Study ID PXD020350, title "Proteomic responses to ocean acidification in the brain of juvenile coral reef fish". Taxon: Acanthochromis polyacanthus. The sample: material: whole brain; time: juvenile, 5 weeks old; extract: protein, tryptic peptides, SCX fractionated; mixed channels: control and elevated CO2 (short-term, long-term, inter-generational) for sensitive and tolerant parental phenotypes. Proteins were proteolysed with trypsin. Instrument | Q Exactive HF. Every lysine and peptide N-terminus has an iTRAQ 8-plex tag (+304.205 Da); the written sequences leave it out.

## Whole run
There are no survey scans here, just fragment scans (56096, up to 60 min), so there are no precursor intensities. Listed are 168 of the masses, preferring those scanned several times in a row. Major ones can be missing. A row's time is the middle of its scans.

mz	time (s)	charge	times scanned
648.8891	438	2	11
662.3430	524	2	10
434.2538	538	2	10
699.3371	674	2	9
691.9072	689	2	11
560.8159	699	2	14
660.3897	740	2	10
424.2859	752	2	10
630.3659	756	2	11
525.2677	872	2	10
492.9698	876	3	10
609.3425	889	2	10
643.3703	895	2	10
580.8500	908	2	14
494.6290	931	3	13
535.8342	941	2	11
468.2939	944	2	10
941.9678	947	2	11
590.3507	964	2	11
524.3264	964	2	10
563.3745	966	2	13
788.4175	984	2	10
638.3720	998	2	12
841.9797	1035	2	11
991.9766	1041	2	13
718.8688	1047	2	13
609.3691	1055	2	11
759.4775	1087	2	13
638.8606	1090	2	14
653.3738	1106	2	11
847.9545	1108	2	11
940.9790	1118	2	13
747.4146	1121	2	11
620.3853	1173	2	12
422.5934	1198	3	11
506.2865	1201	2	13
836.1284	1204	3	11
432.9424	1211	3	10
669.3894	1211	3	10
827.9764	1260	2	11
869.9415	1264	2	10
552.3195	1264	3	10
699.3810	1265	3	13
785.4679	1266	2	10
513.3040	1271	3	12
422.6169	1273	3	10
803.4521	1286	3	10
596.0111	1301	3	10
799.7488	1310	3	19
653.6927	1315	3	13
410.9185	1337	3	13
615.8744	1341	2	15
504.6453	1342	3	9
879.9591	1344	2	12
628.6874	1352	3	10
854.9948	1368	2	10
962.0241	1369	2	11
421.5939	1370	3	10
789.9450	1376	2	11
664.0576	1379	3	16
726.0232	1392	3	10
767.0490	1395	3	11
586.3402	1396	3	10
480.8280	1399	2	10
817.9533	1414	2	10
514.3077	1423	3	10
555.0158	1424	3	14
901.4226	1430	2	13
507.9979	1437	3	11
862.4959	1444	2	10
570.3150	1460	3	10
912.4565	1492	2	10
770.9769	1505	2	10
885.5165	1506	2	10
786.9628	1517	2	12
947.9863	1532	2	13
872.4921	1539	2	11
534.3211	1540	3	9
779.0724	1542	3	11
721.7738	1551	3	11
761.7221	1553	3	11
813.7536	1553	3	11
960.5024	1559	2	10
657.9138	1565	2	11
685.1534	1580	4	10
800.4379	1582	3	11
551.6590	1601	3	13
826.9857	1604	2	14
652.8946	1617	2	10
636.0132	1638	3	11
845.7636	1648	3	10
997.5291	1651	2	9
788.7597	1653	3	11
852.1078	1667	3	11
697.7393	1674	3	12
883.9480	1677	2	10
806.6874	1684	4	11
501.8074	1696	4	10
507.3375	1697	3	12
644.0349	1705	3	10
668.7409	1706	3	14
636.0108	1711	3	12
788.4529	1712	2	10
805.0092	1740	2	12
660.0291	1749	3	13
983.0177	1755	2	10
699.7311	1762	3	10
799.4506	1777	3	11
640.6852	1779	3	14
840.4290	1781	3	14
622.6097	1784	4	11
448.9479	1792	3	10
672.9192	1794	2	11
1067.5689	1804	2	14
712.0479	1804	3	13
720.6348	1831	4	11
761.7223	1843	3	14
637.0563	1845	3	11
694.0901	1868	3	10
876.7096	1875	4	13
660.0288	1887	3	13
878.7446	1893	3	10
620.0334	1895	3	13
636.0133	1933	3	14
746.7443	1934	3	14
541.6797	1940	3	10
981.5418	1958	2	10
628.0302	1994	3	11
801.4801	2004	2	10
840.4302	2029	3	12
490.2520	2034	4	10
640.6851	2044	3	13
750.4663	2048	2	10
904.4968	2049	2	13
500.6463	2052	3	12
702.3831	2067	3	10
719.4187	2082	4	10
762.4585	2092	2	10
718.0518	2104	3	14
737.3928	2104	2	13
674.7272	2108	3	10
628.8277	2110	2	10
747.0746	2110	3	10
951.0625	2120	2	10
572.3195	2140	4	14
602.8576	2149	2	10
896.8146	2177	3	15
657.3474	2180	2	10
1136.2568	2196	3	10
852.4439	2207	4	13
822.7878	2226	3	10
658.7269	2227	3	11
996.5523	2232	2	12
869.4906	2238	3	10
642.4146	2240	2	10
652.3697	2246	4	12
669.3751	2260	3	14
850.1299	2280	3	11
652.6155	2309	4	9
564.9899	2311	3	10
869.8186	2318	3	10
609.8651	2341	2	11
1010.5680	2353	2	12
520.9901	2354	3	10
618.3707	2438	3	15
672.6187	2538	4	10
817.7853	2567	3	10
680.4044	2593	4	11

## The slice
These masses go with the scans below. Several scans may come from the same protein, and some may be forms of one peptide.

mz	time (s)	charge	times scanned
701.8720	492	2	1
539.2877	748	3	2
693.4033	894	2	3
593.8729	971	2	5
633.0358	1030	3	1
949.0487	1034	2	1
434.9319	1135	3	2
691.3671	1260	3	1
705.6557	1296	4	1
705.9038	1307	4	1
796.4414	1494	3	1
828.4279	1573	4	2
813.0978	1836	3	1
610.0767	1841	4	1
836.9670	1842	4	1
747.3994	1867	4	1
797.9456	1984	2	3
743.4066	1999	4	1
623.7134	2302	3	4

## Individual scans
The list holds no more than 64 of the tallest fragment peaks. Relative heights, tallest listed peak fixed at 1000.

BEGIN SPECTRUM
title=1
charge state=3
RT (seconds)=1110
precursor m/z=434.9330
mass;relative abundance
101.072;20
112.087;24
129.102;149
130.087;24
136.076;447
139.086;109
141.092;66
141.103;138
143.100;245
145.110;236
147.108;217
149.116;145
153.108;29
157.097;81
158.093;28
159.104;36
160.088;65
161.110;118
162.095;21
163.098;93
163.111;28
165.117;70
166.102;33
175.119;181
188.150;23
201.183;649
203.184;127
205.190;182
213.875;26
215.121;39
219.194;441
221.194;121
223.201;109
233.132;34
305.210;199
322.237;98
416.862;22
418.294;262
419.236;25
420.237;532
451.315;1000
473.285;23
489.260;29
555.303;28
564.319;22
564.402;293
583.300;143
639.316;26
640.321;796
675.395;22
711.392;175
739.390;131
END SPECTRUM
Likeliest peptide: none found

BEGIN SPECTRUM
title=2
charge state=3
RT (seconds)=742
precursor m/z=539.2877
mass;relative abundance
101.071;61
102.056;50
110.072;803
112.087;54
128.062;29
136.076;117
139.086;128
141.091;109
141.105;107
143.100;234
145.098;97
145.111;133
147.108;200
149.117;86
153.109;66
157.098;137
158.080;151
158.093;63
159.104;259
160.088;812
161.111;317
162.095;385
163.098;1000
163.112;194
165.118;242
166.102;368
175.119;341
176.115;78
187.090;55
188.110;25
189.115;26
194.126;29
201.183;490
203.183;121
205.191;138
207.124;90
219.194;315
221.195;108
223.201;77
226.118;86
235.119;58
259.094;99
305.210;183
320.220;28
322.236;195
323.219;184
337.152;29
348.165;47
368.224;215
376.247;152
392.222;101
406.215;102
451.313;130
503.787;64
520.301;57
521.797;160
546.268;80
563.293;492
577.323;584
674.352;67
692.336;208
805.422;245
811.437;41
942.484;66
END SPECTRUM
Likeliest peptide: ASGGPHIEPQYR [0.99]
Protein: NADH dehydrogenase [ubiquinone] 1 beta subcomplex subunit 2, mitochondrial (A0A3Q1EBB7)
Fragment assignments: y1 at 175.119, y4 at 563.293, y5 at 692.336, y6 at 805.422, y7 at 942.484, b1 at 376.247, b3 at 520.301, b4 at 577.323, b6 at 811.437, b6^2+ at 406.215, y1-NH3 at 158.093, y4-NH3 at 546.268, imm. Q at 101.071, imm. E at 102.056, imm. H at 110.072, imm. R-NH3 at 112.087, imm. Y at 136.076

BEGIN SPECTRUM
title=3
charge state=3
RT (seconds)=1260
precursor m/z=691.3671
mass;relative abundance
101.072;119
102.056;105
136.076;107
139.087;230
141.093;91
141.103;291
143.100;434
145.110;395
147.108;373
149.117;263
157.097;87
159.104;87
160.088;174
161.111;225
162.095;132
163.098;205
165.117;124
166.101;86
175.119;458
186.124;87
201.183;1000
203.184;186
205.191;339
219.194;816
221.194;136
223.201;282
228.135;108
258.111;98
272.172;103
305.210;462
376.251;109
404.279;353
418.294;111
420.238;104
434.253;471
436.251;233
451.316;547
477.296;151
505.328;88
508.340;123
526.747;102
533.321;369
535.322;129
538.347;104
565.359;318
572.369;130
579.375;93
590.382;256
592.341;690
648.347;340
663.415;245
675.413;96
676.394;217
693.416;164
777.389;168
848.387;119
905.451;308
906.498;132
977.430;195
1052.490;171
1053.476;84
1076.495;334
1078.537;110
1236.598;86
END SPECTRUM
Likeliest peptide: EVDEQM[+15.9949]LNVQNK at M+1 [0.90]
Protein: Tubulin beta chain (A0A3Q1GG69)
Fragment assignments: y1 at 451.316, y2 at 565.359, y3 at 693.416, b1 at 434.253, b2 at 533.321, b3 at 648.347, b4 at 777.389, b5 at 905.451, b6 at 1052.490, y3-NH3 at 676.394, a2 at 505.328, imm. Q at 101.072, imm. E at 102.056, intact tag at 305.210

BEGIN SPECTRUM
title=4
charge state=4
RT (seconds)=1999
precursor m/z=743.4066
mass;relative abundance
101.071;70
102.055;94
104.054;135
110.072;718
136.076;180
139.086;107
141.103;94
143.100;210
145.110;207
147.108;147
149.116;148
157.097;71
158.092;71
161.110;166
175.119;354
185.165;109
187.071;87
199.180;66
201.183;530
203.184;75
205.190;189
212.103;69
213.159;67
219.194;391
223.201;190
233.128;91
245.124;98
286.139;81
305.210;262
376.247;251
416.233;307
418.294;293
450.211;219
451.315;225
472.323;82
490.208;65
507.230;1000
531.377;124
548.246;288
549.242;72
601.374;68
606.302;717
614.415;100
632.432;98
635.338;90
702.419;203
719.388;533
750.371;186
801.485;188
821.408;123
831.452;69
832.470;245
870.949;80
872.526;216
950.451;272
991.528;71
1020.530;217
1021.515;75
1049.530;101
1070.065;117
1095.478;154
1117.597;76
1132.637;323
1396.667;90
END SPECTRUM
Likeliest peptide: AMQDAEVSKGDIGEVLLVGGMSR [0.90]
Protein: Heat shock protein 9 (A0A3Q1F587)
Fragment assignments: y1 at 175.119, y4 at 450.211, y5 at 507.230, y6 at 606.302, y7 at 719.388, y8 at 832.470, y11 at 1117.597, b1 at 376.247, b3 at 635.338, b4 at 750.371, b5 at 821.408, b6 at 950.451, b7 at 1049.530, b11^2+ at 870.949, b14^2+ at 1020.530, b15^2+ at 1070.065, y1-NH3 at 158.092, y2-NH3 at 245.124, y5-NH3 at 490.208, int GDI at 286.139, imm. Q at 101.071, imm. E at 102.055, imm. M at 104.054, intact tag at 305.210

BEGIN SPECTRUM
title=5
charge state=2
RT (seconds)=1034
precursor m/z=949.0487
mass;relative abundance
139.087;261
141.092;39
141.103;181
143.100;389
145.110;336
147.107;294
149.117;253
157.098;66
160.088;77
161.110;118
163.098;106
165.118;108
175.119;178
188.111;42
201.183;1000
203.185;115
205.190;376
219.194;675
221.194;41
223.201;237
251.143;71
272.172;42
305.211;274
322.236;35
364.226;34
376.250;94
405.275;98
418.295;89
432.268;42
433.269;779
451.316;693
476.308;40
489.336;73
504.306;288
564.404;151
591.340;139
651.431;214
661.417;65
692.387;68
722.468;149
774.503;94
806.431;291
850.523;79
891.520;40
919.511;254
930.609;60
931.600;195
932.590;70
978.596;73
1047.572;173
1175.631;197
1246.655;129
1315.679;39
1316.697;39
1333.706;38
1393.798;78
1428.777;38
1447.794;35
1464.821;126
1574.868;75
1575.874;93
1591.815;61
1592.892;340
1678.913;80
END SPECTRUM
Likeliest peptide: QASTNLQQASLK [0.99]
Protein: Heat shock protein 9 (A0A3Q1F587)
Fragment assignments: y1 at 451.316, y2 at 564.404, y3 at 651.431, y4 at 722.468, y5 at 850.523, y6 at 978.596, y10 at 1393.798, y11 at 1464.821, b1 at 433.269, b2 at 504.306, b3 at 591.340, b4 at 692.387, b5 at 806.431, b6 at 919.511, b7 at 1047.572, b8 at 1175.631, b9 at 1246.655, b10 at 1333.706, y11-NH3 at 1447.794, b10-H2O at 1315.679, b11-H2O at 1428.777, a1 at 405.275, a2 at 476.308, a6 at 891.520, intact tag at 305.211

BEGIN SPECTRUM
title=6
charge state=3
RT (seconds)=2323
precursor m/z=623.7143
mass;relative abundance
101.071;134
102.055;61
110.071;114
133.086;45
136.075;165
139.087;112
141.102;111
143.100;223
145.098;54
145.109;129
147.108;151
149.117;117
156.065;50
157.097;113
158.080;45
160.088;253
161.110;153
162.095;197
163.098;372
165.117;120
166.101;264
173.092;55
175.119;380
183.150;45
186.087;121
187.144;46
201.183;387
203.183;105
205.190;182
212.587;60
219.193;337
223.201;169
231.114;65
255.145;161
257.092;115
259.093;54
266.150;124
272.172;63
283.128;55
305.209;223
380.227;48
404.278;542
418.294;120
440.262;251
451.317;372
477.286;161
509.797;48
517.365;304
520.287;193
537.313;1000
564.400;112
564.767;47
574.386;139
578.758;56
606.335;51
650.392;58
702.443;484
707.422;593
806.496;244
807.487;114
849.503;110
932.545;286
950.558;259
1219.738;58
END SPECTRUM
Likeliest peptide: VLGQFTLVGIPPAPR [0.99]
Protein: Heat shock protein 9 (A0A3Q1F587)
Fragment assignments: y1 at 175.119, y2 at 272.172, y4 at 440.262, y5 at 537.313, y6 at 650.392, y7 at 707.422, y8 at 806.496, b1 at 404.278, b2 at 517.365, b3 at 574.386, b4 at 702.443, b5 at 849.503, b6 at 950.558, b9 at 1219.738, y2-NH3 at 255.145, y5-NH3 at 520.287, b6-H2O at 932.545, int VG at 157.097, int GQ at 186.087, int PPA at 266.150, imm. Q at 101.071

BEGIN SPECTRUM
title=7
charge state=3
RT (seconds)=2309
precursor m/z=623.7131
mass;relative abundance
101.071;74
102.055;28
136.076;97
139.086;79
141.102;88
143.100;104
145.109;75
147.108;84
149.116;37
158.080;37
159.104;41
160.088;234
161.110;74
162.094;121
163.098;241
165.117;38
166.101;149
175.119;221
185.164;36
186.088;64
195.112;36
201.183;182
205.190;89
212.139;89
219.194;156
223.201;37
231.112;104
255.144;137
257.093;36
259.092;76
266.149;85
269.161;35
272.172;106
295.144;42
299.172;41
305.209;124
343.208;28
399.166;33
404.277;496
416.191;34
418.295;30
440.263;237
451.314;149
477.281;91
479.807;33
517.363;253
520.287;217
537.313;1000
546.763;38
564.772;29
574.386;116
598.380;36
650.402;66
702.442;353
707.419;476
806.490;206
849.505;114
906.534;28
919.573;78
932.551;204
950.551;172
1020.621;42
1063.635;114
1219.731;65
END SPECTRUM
Same precursor as scan 6 and at about the same time. Recurring here: that scan's b9, y1, y2, y4, y5, y6, y7 and y8.
Likeliest peptide: VLGQFTLVGIPPAPR [0.99]
Protein: Heat shock protein 9 (A0A3Q1F587)
Fragment assignments: y1 at 175.119, y2 at 272.172, y3 at 343.208, y4 at 440.263, y5 at 537.313, y5^2+ at 269.161, y6 at 650.402, y7 at 707.419, y8 at 806.490, y9 at 919.573, y10 at 1020.621, b1 at 404.277, b2 at 517.363, b3 at 574.386, b4 at 702.442, b5 at 849.505, b6 at 950.551, b7 at 1063.635, b9 at 1219.731, y2-NH3 at 255.144, y5-NH3 at 520.287, b6-H2O at 932.551, int GQ at 186.088, int PP at 195.112, int PPA at 266.149, int LGQ at 299.172, imm. Q at 101.071

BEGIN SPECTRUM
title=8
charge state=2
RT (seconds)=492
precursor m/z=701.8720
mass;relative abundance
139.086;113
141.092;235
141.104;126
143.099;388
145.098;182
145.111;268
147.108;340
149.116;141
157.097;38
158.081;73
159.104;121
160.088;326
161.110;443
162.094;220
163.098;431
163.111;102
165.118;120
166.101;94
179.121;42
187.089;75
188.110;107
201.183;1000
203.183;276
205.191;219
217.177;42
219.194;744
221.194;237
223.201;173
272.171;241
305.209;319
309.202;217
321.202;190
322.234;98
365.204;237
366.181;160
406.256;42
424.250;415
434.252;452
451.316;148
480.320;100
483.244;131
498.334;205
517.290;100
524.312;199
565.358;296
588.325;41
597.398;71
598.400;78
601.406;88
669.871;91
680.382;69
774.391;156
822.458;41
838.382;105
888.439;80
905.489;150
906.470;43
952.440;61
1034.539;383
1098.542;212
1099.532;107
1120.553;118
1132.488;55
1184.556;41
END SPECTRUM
Likeliest peptide: EM[+15.9949]AADNK [0.90]
Protein: Heat shock protein 9 (A0A3Q1F587)
Fragment assignments: y1 at 451.316, y2 at 565.358, y3 at 680.382, y5 at 822.458, b1 at 434.252, b5 at 838.382, b6 at 952.440, y6-CH4SO at 905.489, b2-CH4SO at 517.290, b3-CH4SO at 588.325, b5-CH4SO at 774.391, a1 at 406.256, precursor-CH4SO^2+ at 669.871, intact tag at 305.209

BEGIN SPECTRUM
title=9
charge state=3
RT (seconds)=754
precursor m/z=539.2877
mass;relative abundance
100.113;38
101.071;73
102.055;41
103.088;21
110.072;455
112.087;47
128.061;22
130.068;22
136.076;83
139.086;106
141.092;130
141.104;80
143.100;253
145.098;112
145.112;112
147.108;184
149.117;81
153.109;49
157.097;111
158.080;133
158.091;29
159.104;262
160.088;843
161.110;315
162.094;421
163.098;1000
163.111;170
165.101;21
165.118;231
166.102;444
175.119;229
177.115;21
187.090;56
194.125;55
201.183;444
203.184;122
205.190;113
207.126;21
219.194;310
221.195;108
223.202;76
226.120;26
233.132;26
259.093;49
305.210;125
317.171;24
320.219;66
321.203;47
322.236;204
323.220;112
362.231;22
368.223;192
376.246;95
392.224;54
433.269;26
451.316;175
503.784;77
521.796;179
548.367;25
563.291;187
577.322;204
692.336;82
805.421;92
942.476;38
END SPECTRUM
Same precursor as scan 2 and at about the same time. The peaks in common include that scan's b1, b4, y1, y4, y5, y6 and y7.
Likeliest peptide: ASGGPHIEPQYR [0.99]
Protein: NADH dehydrogenase [ubiquinone] 1 beta subcomplex subunit 2, mitochondrial (A0A3Q1EBB7)
Fragment assignments: y1 at 175.119, y4 at 563.291, y5 at 692.336, y6 at 805.421, y7 at 942.476, b1 at 376.246, b4 at 577.322, y1-NH3 at 158.091, imm. Q at 101.071, imm. E at 102.055, imm. H at 110.072, imm. R-NH3 at 112.087, imm. Y at 136.076, intact tag at 305.210

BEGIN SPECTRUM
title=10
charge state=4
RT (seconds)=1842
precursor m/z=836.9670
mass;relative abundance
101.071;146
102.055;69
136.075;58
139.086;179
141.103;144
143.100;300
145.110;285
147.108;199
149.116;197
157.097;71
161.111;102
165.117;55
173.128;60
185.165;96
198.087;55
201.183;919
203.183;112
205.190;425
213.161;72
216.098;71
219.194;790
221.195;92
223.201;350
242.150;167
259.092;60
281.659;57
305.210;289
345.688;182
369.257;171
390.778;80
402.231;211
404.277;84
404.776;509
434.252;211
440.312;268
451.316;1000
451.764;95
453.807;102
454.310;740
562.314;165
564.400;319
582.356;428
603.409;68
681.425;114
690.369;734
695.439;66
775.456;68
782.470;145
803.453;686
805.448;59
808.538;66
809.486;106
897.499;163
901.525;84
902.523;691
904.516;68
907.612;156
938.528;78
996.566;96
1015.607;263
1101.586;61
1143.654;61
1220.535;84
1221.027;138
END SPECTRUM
Likeliest peptide: EQQIVIQSSGGLSKDDIENMIK [0.99]
Protein: Heat shock protein 9 (A0A3Q1F587)
Fragment assignments: y1 at 451.316, y2 at 564.400, y3 at 695.439, y4 at 809.486, y5 at 938.528, y15^2+ at 1101.586, b1 at 434.252, b2 at 562.314, b3 at 690.369, b4 at 803.453, b5 at 902.523, b6 at 1015.607, b7 at 1143.654, a4 at 775.456, imm. Q at 101.071, imm. E at 102.055, intact tag at 305.210

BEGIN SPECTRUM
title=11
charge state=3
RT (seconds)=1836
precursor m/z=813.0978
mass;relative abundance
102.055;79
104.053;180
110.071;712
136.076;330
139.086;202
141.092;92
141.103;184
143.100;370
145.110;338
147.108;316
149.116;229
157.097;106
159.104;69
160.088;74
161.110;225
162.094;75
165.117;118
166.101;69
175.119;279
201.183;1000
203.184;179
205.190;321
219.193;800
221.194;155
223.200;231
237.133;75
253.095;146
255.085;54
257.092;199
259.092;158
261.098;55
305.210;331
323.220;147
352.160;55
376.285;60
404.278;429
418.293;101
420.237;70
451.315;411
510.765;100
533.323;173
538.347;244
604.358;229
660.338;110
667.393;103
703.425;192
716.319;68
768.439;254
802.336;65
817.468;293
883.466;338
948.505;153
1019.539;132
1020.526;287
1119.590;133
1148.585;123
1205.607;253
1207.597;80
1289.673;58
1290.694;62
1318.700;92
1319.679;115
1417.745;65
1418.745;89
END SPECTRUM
Likeliest peptide: VEAVNMAEGIVHDTESK [0.99]
Protein: Heat shock protein 9 (A0A3Q1F587)
Fragment assignments: y1 at 451.315, y2 at 538.347, y3 at 667.393, y4 at 768.439, y5 at 883.466, y6 at 1020.526, y6^2+ at 510.765, y7 at 1119.590, y10 at 1418.745, b1 at 404.278, b2 at 533.323, b3 at 604.358, b4 at 703.425, b5 at 817.468, b6 at 948.505, b7 at 1019.539, b8 at 1148.585, b9 at 1205.607, b10 at 1318.700, b11 at 1417.745, a1 at 376.285, a10 at 1290.694, int VHD at 352.160, imm. E at 102.055, imm. M at 104.053, imm. H at 110.071, intact tag at 305.210

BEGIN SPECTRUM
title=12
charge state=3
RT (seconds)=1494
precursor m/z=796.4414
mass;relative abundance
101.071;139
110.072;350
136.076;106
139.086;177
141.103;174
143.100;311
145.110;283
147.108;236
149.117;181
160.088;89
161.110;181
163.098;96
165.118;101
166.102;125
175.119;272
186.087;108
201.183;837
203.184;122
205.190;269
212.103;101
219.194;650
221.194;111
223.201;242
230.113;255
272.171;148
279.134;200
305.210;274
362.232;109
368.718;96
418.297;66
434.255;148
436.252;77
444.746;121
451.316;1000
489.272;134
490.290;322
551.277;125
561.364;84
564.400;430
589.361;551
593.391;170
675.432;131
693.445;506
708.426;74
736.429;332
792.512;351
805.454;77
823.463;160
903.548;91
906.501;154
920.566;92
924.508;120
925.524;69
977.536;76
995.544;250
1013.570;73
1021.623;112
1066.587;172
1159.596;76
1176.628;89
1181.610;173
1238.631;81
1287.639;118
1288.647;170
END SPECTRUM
Likeliest peptide: GQVFSTAADGQTQVEIK [0.99]
Protein: Heat shock protein 9 (A0A3Q1F587)
Fragment assignments: y1 at 451.316, y2 at 564.400, y3 at 693.445, y4 at 792.512, y5 at 920.566, y6 at 1021.623, b1 at 362.232, b2 at 490.290, b3 at 589.361, b4 at 736.429, b5 at 823.463, b6 at 924.508, b7 at 995.544, b8 at 1066.587, b9 at 1181.610, b10 at 1238.631, y3-H2O at 675.432, y5-NH3 at 903.548, b5-H2O at 805.454, b6-H2O at 906.501, b7-H2O at 977.536, a3 at 561.364, int GQ at 186.087, int QT-H2O at 212.103, int QT at 230.113, imm. Q at 101.071, intact tag at 305.210

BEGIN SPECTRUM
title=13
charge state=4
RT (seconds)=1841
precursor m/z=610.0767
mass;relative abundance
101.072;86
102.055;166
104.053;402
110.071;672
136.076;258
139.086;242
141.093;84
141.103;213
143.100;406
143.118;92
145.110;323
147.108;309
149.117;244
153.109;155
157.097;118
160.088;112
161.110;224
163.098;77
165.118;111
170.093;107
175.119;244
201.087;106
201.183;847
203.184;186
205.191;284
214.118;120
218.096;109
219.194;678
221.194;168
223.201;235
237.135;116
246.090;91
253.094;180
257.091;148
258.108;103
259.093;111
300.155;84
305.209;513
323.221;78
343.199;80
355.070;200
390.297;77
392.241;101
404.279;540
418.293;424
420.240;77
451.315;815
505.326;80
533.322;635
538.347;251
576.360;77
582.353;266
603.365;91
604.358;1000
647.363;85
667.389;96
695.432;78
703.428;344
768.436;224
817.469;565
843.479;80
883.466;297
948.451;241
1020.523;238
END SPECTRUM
Same neutral mass as scan 11, in a different charge state and at about the same time. The peaks in common include scan 11's b4, b5, y1, y2, y3, y4, y5 and y6.
Likeliest peptide: VEAVNMAEGIVHDTESK [0.99]
Protein: Heat shock protein 9 (A0A3Q1F587)
Fragment assignments: y1 at 451.315, y2 at 538.347, y3 at 667.389, y4 at 768.436, y5 at 883.466, y6 at 1020.523, b1 at 404.279, b2 at 533.322, b3 at 604.358, b4 at 703.428, b5 at 817.469, a2 at 505.326, a3 at 576.360, int AEG at 258.108, int EAV at 300.155, imm. E at 102.055, imm. M at 104.053, imm. H at 110.071, intact tag at 305.209

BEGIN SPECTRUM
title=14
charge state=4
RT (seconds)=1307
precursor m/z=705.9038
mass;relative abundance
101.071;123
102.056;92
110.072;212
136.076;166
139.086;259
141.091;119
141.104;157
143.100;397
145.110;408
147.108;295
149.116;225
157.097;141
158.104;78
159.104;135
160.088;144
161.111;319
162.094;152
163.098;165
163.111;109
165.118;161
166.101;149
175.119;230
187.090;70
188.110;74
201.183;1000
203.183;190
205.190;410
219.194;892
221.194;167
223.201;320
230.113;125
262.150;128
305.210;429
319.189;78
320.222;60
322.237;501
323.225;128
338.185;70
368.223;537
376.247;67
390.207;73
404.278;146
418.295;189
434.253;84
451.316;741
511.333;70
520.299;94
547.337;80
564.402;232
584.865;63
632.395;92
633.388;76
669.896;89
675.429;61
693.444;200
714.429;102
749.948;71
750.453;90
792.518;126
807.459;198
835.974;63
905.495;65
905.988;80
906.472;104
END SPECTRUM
Likeliest peptide: KGQVFSTAADGQTQVEIK at M+1 [0.80]; else KGQVFSTAADGQ[+0.9840]TQVEIK [0.10]; else KGQVFSTAADGQTQ[+0.9840]VEIK [0.10]
The extra dalton could be deamidation or an isotope peak.
Protein: Heat shock protein 9 (A0A3Q1F587)
Fragment assignments, assuming the first: y1 at 451.316, y2 at 564.402, y3 at 693.444, y4 at 792.518, b4^2+ at 511.333, b5^2+ at 584.865, b8^2+ at 714.429, b9^2+ at 749.948, b10^2+ at 807.459, b11^2+ at 835.974, y3-H2O at 675.429, b7-H2O^2+ at 669.896, imm. Q at 101.071, imm. E at 102.056, b9^2+ isotope at 750.453

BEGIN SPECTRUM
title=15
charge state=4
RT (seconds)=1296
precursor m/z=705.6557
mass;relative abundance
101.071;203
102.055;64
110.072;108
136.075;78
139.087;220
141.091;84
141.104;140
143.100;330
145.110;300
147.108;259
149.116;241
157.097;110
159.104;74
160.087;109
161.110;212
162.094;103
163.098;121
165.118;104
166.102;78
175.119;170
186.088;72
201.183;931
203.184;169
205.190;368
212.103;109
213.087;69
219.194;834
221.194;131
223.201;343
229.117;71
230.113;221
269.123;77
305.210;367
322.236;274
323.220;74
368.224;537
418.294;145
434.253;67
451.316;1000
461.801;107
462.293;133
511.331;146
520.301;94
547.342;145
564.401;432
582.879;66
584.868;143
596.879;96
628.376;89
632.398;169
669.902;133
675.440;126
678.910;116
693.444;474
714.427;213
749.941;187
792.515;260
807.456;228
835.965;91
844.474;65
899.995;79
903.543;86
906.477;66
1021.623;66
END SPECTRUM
Against scan 12, the neutral mass is about 432.29 Da heavier. Shared peaks include that scan's y1, y2, y3, y4 and y6.
Likeliest peptide: KGQVFSTAADGQTQVEIK [0.99]
Protein: Heat shock protein 9 (A0A3Q1F587)
Fragment assignments: y1 at 451.316, y2 at 564.401, y3 at 693.444, y4 at 792.515, y6 at 1021.623, b3^2+ at 461.801, b4^2+ at 511.331, b5^2+ at 584.868, b6^2+ at 628.376, b7^2+ at 678.910, b8^2+ at 714.427, b9^2+ at 749.941, b10^2+ at 807.456, b11^2+ at 835.965, b12^2+ at 899.995, y3-H2O at 675.440, y5-NH3 at 903.543, b7-H2O^2+ at 669.902, imm. Q at 101.071, imm. E at 102.055, intact tag at 305.210

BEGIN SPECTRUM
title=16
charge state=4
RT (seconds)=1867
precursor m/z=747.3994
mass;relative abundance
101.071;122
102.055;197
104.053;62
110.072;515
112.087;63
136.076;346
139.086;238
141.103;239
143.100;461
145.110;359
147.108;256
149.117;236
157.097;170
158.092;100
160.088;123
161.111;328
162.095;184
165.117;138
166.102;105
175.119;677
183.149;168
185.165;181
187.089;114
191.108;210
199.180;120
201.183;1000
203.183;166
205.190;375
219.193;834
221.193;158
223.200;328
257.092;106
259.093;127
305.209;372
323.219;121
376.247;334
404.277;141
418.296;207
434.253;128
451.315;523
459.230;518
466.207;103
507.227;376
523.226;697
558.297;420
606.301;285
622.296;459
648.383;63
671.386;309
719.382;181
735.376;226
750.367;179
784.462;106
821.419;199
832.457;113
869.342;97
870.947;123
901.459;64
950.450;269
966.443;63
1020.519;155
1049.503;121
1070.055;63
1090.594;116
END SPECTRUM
Against scan 4, this peptide measures about 15.97 Da heavier. The peaks in common include that scan's b1, b4, b5, b6, b11^2+, b14^2+, b15^2+ and y1. Moved by the same mass: scan 4's y7 to 735.376.
Likeliest peptide: AMQDAEVSKGDIGEVLLVGGM[+15.9949]SR [0.99]
Protein: Heat shock protein 9 (A0A3Q1F587)
Fragment assignments: y1 at 175.119, y4 at 466.207, y5 at 523.226, y6 at 622.296, y7 at 735.376, b1 at 376.247, b4 at 750.367, b5 at 821.419, b6 at 950.450, b7 at 1049.503, b11^2+ at 870.947, b14^2+ at 1020.519, b15^2+ at 1070.055, y1-NH3 at 158.092, y5-CH4SO at 459.230, y8-CH4SO at 784.462, y11-H2O^2+ at 558.297, imm. Q at 101.071, imm. E at 102.055, imm. M at 104.053, imm. R-NH3 at 112.087, intact tag at 305.209

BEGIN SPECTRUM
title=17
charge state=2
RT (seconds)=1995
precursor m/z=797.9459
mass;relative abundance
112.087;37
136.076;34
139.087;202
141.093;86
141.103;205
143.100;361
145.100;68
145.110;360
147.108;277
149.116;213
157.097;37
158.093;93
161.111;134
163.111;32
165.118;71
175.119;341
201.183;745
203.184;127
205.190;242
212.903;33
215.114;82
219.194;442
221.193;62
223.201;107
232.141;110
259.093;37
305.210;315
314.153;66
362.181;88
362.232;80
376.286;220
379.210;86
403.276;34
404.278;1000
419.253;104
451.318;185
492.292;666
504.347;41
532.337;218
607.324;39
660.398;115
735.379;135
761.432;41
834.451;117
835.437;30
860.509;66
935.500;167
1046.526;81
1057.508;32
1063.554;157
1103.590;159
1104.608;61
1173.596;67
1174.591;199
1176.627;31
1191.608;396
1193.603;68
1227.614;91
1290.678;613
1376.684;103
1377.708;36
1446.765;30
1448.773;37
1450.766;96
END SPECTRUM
Likeliest peptide: VQQTVQDLFGR [0.99]
Protein: Heat shock protein 9 (A0A3Q1F587)
Fragment assignments: y1 at 175.119, y2 at 232.141, y3 at 379.210, y4 at 492.292, y5 at 607.324, y6 at 735.379, y7 at 834.451, y8 at 935.500, y9 at 1063.554, y10 at 1191.608, b1 at 404.278, b2 at 532.337, b3 at 660.398, b4 at 761.432, b5 at 860.509, b7 at 1103.590, y1-NH3 at 158.093, y2-NH3 at 215.114, y3-NH3 at 362.181, y9-NH3 at 1046.526, y10-H2O at 1173.596, y10-NH3 at 1174.591, a1 at 376.286, a2 at 504.347, imm. R-NH3 at 112.087

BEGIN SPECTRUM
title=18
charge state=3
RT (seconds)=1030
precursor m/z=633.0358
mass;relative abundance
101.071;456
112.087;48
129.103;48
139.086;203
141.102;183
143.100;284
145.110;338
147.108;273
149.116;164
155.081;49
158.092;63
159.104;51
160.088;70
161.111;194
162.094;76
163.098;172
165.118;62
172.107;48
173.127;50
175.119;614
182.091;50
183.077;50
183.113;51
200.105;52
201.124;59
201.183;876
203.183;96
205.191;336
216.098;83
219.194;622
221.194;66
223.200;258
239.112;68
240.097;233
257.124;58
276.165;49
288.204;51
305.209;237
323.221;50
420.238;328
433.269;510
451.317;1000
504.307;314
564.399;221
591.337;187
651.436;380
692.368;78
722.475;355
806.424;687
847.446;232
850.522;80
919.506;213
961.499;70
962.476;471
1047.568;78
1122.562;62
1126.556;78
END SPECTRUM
Same neutral mass as scan 5, at another charge and at about the same time. The peaks in common include that scan's b5, b6, b7, y1, y2, y3, y4 and y5.
Likeliest peptide: QASTNLQQASLK [0.99]
Protein: Heat shock protein 9 (A0A3Q1F587)
Fragment assignments: y1 at 451.317, y2 at 564.399, y3 at 651.436, y4 at 722.475, y5 at 850.522, b1 at 433.269, b2 at 504.307, b3 at 591.337, b5 at 806.424, b6 at 919.506, b7 at 1047.568, imm. Q at 101.071, intact tag at 305.209

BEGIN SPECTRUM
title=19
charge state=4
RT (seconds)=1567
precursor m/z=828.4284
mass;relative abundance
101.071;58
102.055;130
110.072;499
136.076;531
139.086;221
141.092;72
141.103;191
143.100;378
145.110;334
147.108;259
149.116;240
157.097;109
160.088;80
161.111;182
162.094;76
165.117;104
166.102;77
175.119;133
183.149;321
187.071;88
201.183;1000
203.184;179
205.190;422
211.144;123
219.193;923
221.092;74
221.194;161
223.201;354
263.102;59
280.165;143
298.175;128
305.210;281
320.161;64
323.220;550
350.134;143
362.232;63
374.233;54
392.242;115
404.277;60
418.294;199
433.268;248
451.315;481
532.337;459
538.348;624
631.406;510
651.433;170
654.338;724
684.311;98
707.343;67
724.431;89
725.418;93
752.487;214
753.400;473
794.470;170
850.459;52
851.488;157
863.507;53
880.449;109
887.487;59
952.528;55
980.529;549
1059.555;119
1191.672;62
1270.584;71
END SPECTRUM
Likeliest peptide: no confident match

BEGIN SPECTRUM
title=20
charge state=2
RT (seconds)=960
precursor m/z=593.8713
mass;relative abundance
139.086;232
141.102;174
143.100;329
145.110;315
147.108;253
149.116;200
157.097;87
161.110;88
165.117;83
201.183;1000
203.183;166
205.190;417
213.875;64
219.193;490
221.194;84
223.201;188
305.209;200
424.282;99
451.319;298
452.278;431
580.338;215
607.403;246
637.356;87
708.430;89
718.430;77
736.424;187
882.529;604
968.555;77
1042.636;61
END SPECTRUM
Likeliest peptide: no confident match

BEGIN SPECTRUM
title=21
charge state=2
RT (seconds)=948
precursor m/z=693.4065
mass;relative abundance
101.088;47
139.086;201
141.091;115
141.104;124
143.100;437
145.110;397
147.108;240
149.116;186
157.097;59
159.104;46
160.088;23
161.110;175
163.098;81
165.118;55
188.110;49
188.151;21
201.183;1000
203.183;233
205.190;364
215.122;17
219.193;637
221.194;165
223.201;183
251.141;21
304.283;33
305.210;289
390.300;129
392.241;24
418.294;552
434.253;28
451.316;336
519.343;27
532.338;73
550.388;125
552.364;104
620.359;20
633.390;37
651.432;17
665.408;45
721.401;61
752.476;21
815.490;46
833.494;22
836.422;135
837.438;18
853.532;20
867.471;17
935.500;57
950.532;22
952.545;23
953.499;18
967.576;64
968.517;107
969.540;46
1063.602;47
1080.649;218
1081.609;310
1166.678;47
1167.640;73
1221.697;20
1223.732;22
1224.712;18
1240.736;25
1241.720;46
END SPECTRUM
Likeliest peptide: LTSDDVK [0.98]
Protein: Small ribosomal subunit protein uS15 (A0A3Q1EVC4)
Fragment assignments: y1 at 451.316, y2 at 550.388, y3 at 665.408, y5 at 867.471, y6 at 968.517, b1 at 418.294, b2 at 519.343, b4 at 721.401, b5 at 836.422, b6 at 935.500, a1 at 390.300, intact tag at 305.210

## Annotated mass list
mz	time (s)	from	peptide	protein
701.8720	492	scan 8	EM[+15.9949]AADNK	Heat shock protein 9 (A0A3Q1F587)
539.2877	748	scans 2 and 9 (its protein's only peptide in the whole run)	ASGGPHIEPQYR	NADH dehydrogenase [ubiquinone] 1 beta subcomplex subunit 2, mitochondrial (A0A3Q1EBB7) (rests on one peptide)
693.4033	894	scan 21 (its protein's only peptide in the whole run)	LTSDDVK	Small ribosomal subunit protein uS15 (A0A3Q1EVC4) (rests on one peptide)
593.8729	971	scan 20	unlabelled	-
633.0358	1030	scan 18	QASTNLQQASLK	Heat shock protein 9 (A0A3Q1F587)
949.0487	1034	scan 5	QASTNLQQASLK	Heat shock protein 9 (A0A3Q1F587)
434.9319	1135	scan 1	unlabelled	-
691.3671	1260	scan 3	EVDEQM[+15.9949]LNVQNK at M+1	Tubulin beta chain (A0A3Q1GG69)
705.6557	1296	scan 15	KGQVFSTAADGQTQVEIK	Heat shock protein 9 (A0A3Q1F587)
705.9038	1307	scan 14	KGQVFSTAADGQTQVEIK at M+1 (uncertain)	Heat shock protein 9 (A0A3Q1F587)
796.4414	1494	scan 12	GQVFSTAADGQTQVEIK	Heat shock protein 9 (A0A3Q1F587)
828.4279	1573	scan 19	unlabelled	-
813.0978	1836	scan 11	VEAVNMAEGIVHDTESK	Heat shock protein 9 (A0A3Q1F587)
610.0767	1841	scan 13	VEAVNMAEGIVHDTESK	Heat shock protein 9 (A0A3Q1F587)
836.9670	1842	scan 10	EQQIVIQSSGGLSKDDIENMIK	Heat shock protein 9 (A0A3Q1F587)
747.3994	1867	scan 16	AMQDAEVSKGDIGEVLLVGGM[+15.9949]SR	Heat shock protein 9 (A0A3Q1F587)
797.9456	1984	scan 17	VQQTVQDLFGR	Heat shock protein 9 (A0A3Q1F587)
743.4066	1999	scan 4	AMQDAEVSKGDIGEVLLVGGMSR	Heat shock protein 9 (A0A3Q1F587)
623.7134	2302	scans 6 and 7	VLGQFTLVGIPPAPR	Heat shock protein 9 (A0A3Q1F587)

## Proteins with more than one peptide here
- Scans 4, 5, 6, 7, 8, 10, 11, 12, 13, 14, 15, 16, 17 and 18: 9 peptides of Heat shock protein 9 (A0A3Q1F587). These scans cover residues 312-334, 338-348, 411-428, 435-456, 485-506, 522-538 and 578-589 of its 622 residues.